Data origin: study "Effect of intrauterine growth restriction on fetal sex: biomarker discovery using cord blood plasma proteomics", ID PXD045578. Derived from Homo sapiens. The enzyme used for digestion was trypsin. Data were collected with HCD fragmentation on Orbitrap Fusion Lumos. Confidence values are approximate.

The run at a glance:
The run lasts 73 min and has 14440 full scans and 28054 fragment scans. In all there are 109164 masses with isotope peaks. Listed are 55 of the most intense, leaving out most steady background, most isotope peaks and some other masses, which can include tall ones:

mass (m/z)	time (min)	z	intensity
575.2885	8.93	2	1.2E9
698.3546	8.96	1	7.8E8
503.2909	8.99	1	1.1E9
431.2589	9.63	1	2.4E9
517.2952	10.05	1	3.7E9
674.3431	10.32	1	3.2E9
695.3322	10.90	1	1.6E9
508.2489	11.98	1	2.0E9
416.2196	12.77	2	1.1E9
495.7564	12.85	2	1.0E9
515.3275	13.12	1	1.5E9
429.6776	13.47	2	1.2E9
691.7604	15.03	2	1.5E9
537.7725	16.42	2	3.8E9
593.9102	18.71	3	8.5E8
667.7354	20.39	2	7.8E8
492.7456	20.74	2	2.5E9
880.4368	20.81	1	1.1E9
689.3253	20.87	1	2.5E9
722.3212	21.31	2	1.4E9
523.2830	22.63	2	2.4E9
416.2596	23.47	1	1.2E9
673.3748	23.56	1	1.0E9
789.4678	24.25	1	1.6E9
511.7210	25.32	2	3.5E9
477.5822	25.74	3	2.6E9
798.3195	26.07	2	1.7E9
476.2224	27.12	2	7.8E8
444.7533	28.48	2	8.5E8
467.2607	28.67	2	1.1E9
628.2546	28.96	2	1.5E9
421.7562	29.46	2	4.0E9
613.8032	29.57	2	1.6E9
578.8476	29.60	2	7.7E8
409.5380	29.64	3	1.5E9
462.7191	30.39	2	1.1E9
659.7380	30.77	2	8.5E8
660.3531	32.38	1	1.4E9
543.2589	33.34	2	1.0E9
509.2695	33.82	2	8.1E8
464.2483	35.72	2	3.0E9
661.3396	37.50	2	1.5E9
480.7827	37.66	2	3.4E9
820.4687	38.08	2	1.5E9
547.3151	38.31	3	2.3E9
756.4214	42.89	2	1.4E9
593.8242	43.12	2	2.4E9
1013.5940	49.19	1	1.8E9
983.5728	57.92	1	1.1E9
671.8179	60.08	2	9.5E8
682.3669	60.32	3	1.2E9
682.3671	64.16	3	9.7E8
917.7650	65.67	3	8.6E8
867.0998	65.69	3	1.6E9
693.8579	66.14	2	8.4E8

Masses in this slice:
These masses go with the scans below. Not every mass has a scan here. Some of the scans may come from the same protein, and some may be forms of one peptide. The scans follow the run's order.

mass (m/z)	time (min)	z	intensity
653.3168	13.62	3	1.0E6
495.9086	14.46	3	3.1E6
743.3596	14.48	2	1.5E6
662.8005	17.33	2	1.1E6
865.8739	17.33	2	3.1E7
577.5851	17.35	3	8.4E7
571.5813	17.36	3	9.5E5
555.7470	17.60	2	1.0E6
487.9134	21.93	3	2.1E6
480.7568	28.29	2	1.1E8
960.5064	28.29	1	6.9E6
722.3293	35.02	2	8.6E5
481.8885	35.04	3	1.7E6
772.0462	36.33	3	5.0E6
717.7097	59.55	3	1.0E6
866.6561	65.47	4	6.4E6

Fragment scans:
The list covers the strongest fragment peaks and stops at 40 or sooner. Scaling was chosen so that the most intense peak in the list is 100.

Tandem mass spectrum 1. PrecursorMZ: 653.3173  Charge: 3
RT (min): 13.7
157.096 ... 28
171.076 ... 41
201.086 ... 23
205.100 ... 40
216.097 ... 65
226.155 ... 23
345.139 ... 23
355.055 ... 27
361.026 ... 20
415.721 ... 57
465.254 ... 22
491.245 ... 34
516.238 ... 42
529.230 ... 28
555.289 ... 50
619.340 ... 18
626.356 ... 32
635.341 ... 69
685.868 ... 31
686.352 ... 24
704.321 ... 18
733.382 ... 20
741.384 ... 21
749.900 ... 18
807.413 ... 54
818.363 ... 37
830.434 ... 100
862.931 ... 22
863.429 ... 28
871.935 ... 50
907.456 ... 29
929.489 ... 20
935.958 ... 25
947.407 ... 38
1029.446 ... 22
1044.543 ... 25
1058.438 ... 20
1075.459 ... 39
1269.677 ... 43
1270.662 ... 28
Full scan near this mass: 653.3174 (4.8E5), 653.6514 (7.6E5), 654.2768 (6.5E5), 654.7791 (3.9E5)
Interpreted peaks: {"491.25": "y5", "619.34": "y6 +K", "733.38": "y7 +N", "830.43": "y8 +P", "415.72": "y8²⁺", "465.25": "y9²⁺ +V", "1269.68": "y12 +PKD", "635.34": "y12²⁺", "685.87": "y13²⁺ +T", "749.90": "y14²⁺ +Q", "807.41": "y15²⁺ +D", "871.94": "y16²⁺ +E", "907.46": "y17²⁺ +A", "935.96": "y18²⁺ +G", "216.10": "b3 +SGA", "345.14": "b4 +E", "1029.45": "b10", "741.38": "y14-NH3²⁺", "862.93": "y16-H2O²⁺", "201.09": "AE internal", "226.16": "PK internal", "555.29": "PNKSGA internal", "863.43": "y16-H2O²⁺ iso1"}
Candidate: SGAEDQTPKDVPNKSGAEK, probability 99%
Protein: Trans-Golgi network integral membrane protein 2 (TGOLN2, O43493)

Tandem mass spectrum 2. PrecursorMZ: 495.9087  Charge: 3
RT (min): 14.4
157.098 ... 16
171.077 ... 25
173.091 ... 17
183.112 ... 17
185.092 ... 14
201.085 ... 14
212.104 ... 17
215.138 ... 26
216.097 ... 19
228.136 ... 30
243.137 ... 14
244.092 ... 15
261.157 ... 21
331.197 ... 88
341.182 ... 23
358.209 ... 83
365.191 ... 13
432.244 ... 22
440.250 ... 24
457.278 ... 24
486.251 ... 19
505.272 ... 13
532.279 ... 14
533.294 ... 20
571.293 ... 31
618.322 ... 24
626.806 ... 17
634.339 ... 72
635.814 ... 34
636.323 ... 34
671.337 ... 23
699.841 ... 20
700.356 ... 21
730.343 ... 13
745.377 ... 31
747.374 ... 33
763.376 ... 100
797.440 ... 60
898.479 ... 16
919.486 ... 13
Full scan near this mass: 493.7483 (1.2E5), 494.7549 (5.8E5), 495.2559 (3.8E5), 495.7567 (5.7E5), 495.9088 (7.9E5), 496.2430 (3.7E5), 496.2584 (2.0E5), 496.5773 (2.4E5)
Compared with scan 1, this peptide measures about 472.23 Da lighter. Recurring here: that scan's b3. Moved by the same mass, divided by the ion's charge: scan 1's y7 to 261.16 (y2 here), y8 to 358.21 (y3 here), y12 to 797.44 (y7 here), y15²⁺ to 571.29 (y10²⁺ here), y16²⁺ to 635.81 (y11²⁺ here).
Interpreted peaks: {"261.16": "y2 +NK", "358.21": "y3 +P", "457.28": "y4 +V", "797.44": "y7 +PKD", "571.29": "y10²⁺ +DQT", "635.81": "y11²⁺ +E", "671.34": "y12²⁺ +A", "699.84": "y13²⁺ +G", "216.10": "b3 +SGA", "341.18": "y3-NH3", "440.25": "y4-NH3", "505.27": "y9-NH3²⁺", "626.81": "y11-H2O²⁺"}
Candidate: SGAEDQTPKDVPNK, probability 99%
Protein: Trans-Golgi network integral membrane protein 2 (TGOLN2, O43493)
Probable co-eluting peptide: AGVETTTPSK (2+), giving y3 331.20, y4 432.24, y5 533.29, y6 634.34, y7 763.38

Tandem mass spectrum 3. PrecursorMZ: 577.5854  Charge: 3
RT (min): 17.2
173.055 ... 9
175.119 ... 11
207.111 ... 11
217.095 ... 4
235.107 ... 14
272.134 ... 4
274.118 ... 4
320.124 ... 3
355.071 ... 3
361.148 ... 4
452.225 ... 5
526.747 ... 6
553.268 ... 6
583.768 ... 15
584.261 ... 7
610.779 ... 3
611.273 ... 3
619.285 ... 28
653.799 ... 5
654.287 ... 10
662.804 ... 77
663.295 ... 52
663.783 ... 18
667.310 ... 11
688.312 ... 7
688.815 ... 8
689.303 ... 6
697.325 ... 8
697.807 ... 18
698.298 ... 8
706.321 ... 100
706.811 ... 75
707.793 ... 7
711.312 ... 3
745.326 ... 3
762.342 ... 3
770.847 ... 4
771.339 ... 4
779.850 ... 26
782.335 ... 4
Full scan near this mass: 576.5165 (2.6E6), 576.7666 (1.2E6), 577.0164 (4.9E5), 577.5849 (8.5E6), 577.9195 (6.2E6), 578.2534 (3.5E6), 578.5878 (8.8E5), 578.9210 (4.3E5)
Interpreted peaks: {"175.12": "y1 +R", "452.23": "y3 +YN", "553.27": "y4 +T", "667.31": "y5 +N", "782.34": "y6 +D", "526.75": "y8²⁺ +NR", "583.77": "y9²⁺ +N", "619.29": "y10²⁺ +A", "662.80": "y11²⁺ +S", "706.32": "y12²⁺ +S", "779.85": "y13²⁺ +F", "173.06": "b2 +GD", "320.12": "b3 +F", "272.13": "y2-NH3", "610.78": "y10-NH3²⁺", "653.80": "y11-H2O²⁺", "654.29": "y11-NH3²⁺", "697.81": "y12-NH3²⁺", "770.85": "y13-H2O²⁺", "771.34": "y13-NH3²⁺", "207.11": "FS-CO internal", "217.10": "FS-H2O internal", "235.11": "FS internal"}
Candidate: GDFSSANNRDNTYNR, probability 99%
Protein: Fibrinogen alpha chain (FGA, P02671)

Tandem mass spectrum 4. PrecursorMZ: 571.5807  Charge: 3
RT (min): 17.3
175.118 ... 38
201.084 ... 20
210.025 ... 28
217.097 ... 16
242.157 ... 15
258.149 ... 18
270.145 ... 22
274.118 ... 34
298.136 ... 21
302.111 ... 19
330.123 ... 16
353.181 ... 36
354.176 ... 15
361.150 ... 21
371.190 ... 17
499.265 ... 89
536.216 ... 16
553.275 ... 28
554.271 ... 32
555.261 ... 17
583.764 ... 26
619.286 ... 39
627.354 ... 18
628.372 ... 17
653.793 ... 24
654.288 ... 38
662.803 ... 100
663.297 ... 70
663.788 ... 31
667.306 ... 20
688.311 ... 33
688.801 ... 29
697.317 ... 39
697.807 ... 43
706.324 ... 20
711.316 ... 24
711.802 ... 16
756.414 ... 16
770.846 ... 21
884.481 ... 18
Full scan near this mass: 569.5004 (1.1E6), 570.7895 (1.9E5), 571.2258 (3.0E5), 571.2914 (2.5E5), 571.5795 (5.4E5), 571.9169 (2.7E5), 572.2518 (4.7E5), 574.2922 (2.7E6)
Relative to scan 3, this peptide measures about 18.01 Da lighter. Shared peaks include that scan's y1, y4, y5, y9²⁺, y10²⁺ and y11²⁺. Moved by the same mass, divided by the ion's charge: scan 3's y12²⁺ to 697.32, y13²⁺ to 770.85.
Interpreted peaks: {"175.12": "y1 +R", "553.28": "y4 +TYN", "667.31": "y5 +N", "583.76": "y9²⁺", "619.29": "y10²⁺ +A", "662.80": "y11²⁺ +S", "697.32": "y12²⁺ +S(-h2o)", "770.85": "y13²⁺ +F", "653.79": "y11-H2O²⁺", "654.29": "y11-NH3²⁺", "688.31": "y12-H2O²⁺", "688.80": "y12-NH3²⁺", "302.11": "b3-H2O"}
Candidate: GDFS(-h2o)SANNRDNTYNR, probability 70%; GDFSS(-h2o)ANNRDNTYNR, probability 15%; GD(-h2o)FSSANNRDNTYNR, probability 5%
Protein: Fibrinogen alpha chain (FGA, P02671)

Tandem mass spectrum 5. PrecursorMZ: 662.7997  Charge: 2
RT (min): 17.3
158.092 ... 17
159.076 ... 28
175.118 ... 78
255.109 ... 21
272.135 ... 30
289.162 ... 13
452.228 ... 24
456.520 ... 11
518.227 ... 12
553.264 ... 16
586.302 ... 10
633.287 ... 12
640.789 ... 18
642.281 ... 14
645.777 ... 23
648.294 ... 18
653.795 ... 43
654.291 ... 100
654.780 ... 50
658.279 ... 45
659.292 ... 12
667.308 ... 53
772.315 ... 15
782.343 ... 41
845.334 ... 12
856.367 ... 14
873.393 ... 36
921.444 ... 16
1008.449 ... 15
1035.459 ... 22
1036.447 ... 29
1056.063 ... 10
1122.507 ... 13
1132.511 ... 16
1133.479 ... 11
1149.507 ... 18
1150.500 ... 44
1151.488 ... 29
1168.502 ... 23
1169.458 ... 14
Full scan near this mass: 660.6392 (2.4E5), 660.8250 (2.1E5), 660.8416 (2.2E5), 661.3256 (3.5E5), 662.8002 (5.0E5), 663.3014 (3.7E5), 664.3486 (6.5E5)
Compared with scan 3, the neutral mass is about 406.15 Da lighter. The two peak together, so the shorter may have broken off the longer in the ion source. Shared peaks include scan 3's y1, y3, y4, y5 and y6.
Interpreted peaks: {"175.12": "y1 +R", "289.16": "y2 +N", "452.23": "y3 +Y", "553.26": "y4 +T", "667.31": "y5 +N", "782.34": "y6 +D", "159.08": "b2 +SA", "272.14": "b5²⁺ +NNR", "658.28": "b6 +D", "873.39": "b8 +NT", "1036.45": "b9 +Y", "1150.50": "b10 +N", "158.09": "y1-NH3", "1035.46": "y8-NH3", "518.23": "y8-NH3²⁺", "1149.51": "y9-NH3", "255.11": "b3-H2O", "856.37": "b8-NH3", "1133.48": "b10-NH3", "1008.45": "a9", "653.80": "precursor-H2O²⁺", "654.29": "precursor-NH3²⁺"}
Candidate: SANNRDNTYNR, probability 99%
Protein: Fibrinogen alpha chain (FGA, P02671)

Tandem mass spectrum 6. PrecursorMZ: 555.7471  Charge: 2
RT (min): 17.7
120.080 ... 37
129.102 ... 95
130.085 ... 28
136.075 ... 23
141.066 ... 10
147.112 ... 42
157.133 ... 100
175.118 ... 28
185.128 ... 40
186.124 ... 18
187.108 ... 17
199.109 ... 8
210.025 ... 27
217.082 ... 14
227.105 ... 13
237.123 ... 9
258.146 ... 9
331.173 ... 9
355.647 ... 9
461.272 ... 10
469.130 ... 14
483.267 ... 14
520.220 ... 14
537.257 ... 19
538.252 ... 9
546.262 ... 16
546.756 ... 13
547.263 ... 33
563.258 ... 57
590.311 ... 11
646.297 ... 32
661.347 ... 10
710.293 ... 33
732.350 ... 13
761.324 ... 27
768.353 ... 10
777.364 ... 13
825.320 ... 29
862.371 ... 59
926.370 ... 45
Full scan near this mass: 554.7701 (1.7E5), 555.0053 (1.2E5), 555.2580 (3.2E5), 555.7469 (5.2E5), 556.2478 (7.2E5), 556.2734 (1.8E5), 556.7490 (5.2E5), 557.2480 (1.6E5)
Interpreted peaks: {"175.12": "y1 +R", "563.26": "y4 +PQM(diox)", "710.29": "y5 +M(ox)", "355.65": "y5²⁺", "825.32": "y6 +D", "926.37": "y7 +T", "185.13": "b2 +AL", "646.30": "y5-CH4SO", "761.32": "y6-CH4SO", "862.37": "y7-CH4SO", "157.13": "a2"}
Candidate: ALTDM(ox)PQM(diox)R, probability 85%
Protein: Fibrinogen alpha chain (FGA, P02671)

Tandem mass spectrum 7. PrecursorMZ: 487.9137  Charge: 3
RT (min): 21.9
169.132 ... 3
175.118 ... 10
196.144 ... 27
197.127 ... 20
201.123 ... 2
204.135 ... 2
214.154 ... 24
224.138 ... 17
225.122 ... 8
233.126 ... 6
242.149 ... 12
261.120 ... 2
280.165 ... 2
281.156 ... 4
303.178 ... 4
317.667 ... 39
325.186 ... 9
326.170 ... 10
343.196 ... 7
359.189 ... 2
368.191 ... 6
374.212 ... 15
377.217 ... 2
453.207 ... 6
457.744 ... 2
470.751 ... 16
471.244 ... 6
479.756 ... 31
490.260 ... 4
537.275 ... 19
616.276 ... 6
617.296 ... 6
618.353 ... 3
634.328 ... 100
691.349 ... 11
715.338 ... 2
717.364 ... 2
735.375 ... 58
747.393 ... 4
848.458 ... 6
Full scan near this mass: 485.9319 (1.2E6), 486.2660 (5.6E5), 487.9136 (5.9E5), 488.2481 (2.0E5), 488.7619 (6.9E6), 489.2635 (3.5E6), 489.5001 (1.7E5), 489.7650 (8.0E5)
Interpreted peaks: {"204.14": "y2 +GK", "490.26": "y5 +GTQ", "618.35": "y6 +K", "747.39": "y7 +E", "242.15": "b2 +QI", "453.21": "b4 +ND(-h2o)", "616.28": "b5 +Y", "715.34": "b6 +V", "224.14": "b2-H2O", "225.12": "b2-NH3", "214.15": "a2"}
Candidate: QIND(-h2o)YVEKGTQGK, probability 75%; QINDYVE(-h2o)KGTQGK, probability 5%
Protein: Alpha-1-antitrypsin (SERPINA1, P01009)

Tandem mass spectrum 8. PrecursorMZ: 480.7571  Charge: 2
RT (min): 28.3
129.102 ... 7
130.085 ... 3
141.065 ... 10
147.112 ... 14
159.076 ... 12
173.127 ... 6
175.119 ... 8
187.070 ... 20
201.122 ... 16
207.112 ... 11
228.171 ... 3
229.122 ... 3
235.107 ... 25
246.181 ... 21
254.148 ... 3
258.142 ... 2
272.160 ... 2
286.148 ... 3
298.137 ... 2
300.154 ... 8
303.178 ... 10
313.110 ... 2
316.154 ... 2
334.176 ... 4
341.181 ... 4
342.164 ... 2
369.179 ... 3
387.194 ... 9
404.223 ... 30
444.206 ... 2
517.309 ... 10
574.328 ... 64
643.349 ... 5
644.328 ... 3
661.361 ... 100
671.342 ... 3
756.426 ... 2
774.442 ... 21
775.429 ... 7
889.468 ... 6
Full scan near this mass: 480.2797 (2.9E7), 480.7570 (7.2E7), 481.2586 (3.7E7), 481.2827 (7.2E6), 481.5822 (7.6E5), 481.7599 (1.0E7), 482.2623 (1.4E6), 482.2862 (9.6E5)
Interpreted peaks: {"175.12": "y1 +R", "303.18": "y3 +GA", "404.22": "y4 +T", "517.31": "y5 +I", "574.33": "y6 +G", "661.36": "y7 +S", "774.44": "y8 +L", "889.47": "y9 +D", "187.07": "b2 +AD", "300.15": "b3 +L", "444.21": "b5 +SG", "286.15": "y3-NH3", "643.35": "y7-H2O", "644.33": "y7-NH3", "756.43": "y8-H2O", "369.18": "b4-H2O", "159.08": "a2", "272.16": "a3", "173.13": "LS-CO internal", "201.12": "LS internal", "258.14": "LSG internal"}
Candidate: ADLSGITGAR, probability 99%
Protein: Alpha-1-antichymotrypsin (SERPINA3, P01011)

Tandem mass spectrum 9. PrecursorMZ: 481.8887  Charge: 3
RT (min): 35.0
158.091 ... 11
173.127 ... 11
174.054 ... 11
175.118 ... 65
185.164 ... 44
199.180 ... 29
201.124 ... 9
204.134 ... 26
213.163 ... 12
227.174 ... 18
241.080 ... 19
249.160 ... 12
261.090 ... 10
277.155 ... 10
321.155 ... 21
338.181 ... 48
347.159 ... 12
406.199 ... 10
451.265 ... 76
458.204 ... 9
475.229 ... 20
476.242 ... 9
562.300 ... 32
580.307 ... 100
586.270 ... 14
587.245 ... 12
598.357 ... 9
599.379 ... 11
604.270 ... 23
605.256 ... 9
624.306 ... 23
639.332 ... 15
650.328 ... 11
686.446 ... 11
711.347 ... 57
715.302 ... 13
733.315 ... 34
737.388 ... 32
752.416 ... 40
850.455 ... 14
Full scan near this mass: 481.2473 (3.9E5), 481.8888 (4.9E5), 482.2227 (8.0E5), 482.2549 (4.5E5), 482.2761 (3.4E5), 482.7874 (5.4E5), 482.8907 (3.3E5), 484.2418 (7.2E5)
Interpreted peaks: {"175.12": "y1 +R", "338.18": "y2 +Y", "451.27": "y3 +L", "580.31": "y4 +E", "711.35": "y5 +M", "475.23": "b3 +KW(diox)Q", "604.27": "b4 +E", "733.32": "b5 +E", "158.09": "y1-NH3", "321.16": "y2-NH3", "562.30": "y4-H2O", "458.20": "b3-NH3", "587.25": "b4-NH3", "715.30": "b5-H2O", "249.16": "LY-CO internal", "261.09": "EM internal", "277.16": "LY internal"}
Candidate: KW(diox)QEEMELYR, probability 85%
Protein: Apolipoprotein A-I (APOA1, P02647)

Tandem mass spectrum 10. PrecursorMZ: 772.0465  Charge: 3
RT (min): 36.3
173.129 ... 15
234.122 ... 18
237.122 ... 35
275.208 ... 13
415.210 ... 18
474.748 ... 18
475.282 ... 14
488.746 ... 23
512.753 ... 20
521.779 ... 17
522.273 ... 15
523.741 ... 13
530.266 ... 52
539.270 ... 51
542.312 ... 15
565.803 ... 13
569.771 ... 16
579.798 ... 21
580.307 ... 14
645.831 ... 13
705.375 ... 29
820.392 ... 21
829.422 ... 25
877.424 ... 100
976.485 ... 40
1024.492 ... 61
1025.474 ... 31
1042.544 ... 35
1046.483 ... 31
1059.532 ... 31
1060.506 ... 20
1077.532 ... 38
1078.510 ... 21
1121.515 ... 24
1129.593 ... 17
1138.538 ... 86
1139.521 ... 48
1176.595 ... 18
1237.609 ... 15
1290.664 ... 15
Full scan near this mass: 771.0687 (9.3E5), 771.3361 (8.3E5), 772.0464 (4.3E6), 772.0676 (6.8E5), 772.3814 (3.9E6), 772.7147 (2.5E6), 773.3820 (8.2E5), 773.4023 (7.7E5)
Interpreted peaks: {"275.21": "y2 +KK", "475.28": "y4 +EA", "705.38": "y6 +TE", "820.39": "y7 +D", "877.42": "y8 +G", "1024.49": "y9 +F", "512.75": "y9²⁺", "1138.54": "y10 +N", "569.77": "y10²⁺", "1237.61": "y11 +V", "542.31": "b4", "829.42": "b7 +SEA", "415.21": "b7²⁺", "976.49": "b8 +F", "488.75": "b8²⁺", "1077.53": "b9 +T", "539.27": "b9²⁺", "1176.60": "b10 +V", "1290.66": "b11 +N", "645.83": "b11²⁺", "1121.52": "y10-NH3", "1059.53": "b9-H2O", "1060.51": "b9-NH3", "530.27": "b9-H2O²⁺", "579.80": "b10-H2O²⁺"}
Candidate: KLYHSEAFTVNFGDTEEAKK, probability 99%
Protein: Alpha-1-antitrypsin (SERPINA1, P01009)

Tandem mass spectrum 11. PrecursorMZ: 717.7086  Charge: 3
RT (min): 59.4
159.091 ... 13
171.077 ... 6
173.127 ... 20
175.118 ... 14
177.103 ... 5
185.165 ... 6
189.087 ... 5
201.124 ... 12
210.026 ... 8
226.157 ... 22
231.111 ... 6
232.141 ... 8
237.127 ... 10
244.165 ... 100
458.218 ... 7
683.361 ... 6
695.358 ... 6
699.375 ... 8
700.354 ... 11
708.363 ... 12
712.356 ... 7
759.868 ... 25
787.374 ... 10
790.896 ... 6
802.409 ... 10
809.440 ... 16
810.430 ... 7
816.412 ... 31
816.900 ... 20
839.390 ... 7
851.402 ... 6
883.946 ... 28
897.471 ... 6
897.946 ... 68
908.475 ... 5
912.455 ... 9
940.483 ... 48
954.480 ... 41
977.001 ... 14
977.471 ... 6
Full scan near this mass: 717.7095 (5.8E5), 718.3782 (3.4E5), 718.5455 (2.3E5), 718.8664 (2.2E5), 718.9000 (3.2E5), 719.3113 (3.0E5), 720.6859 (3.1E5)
Interpreted peaks: {"244.17": "y2 +PK", "458.22": "b3 +WRD", "787.37": "b6 +SLE", "695.36": "b11²⁺", "759.87": "b12²⁺ +E", "816.41": "b13²⁺ +L", "897.95": "b14²⁺ +Y", "954.48": "b15²⁺ +L", "226.16": "y2-H2O", "173.13": "SL-CO internal", "201.12": "SL internal", "159.09": "imm(W)"}
Candidate: WRDSLEFREIGELYLPK, probability 90%
Protein: Alpha-1-antichymotrypsin (SERPINA3, P01011)

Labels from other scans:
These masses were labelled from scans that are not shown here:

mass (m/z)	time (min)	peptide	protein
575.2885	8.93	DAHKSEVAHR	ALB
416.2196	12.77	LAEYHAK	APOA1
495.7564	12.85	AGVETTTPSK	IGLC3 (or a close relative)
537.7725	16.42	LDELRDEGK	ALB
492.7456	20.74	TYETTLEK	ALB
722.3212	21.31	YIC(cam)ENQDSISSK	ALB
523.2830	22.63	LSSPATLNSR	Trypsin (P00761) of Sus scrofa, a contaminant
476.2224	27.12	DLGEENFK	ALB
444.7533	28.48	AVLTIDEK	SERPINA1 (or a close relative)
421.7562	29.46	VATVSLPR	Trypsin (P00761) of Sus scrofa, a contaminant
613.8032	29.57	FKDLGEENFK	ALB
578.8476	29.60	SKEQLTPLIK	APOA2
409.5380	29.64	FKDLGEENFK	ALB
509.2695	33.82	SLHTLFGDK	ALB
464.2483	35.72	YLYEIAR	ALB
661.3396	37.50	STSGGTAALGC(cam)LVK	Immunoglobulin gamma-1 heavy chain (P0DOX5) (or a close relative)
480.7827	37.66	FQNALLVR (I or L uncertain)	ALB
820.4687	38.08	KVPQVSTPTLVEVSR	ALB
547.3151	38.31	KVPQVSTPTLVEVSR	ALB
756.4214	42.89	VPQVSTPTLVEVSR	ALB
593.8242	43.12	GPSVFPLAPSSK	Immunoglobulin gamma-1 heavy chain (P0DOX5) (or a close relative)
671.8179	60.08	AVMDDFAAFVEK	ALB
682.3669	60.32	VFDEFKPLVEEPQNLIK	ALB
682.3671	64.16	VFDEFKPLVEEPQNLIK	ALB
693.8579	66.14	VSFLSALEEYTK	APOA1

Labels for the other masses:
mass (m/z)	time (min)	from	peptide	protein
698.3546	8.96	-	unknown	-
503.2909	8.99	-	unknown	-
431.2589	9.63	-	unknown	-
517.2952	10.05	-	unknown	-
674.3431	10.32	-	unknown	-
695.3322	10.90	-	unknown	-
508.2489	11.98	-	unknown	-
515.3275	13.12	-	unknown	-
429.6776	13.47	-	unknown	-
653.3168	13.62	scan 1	SGAEDQTPKDVPNKSGAEK	TGOLN2
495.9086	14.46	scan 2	SGAEDQTPKDVPNK	TGOLN2
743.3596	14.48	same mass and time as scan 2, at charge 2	SGAEDQTPKDVPNK	TGOLN2
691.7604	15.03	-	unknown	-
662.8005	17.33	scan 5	SANNRDNTYNR	FGA
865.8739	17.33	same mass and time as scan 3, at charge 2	GDFSSANNRDNTYNR	FGA
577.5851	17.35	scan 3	GDFSSANNRDNTYNR	FGA
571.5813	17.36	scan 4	GDFS(-h2o)SANNRDNTYNR (site uncertain)	FGA
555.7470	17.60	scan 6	ALTDM(ox)PQM(diox)R	FGA
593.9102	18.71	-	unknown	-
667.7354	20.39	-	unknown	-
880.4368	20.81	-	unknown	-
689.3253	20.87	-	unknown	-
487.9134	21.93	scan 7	QIND(-h2o)YVEKGTQGK (site uncertain)	SERPINA1
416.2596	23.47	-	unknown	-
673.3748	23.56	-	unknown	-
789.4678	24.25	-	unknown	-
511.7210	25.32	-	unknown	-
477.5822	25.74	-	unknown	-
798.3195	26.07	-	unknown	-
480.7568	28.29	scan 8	ADLSGITGAR	SERPINA3
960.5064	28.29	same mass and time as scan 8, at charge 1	ADLSGITGAR	SERPINA3
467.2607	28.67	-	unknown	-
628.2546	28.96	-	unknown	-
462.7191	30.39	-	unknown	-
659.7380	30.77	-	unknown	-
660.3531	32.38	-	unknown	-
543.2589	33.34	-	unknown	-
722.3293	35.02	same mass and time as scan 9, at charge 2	KW(diox)QEEMELYR	APOA1
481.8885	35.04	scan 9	KW(diox)QEEMELYR	APOA1
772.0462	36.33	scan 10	KLYHSEAFTVNFGDTEEAKK	SERPINA1
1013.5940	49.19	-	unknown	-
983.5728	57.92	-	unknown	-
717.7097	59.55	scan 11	WRDSLEFREIGELYLPK	SERPINA3
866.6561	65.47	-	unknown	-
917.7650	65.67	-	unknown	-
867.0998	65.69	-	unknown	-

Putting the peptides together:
- Scans 1 and 2: 2 peptides of Trans-Golgi network integral membrane protein 2 (TGOLN2, O43493). These scans cover residues 196-214 of its 437 residues.
- Scans 3, 4, 5 and 6: 3 peptides of Fibrinogen alpha chain (FGA, P02671). These scans cover residues 115-129 and 250-258 of its 866 residues.
- Scans 7 and 10: 2 peptides of Alpha-1-antitrypsin (SERPINA1, P01009). These scans cover residues 160-192 of its 418 residues.
- Scans 8 and 11: 2 peptides of Alpha-1-antichymotrypsin (SERPINA3, P01011). These scans cover residues 299-315 and 341-350 of its 423 residues.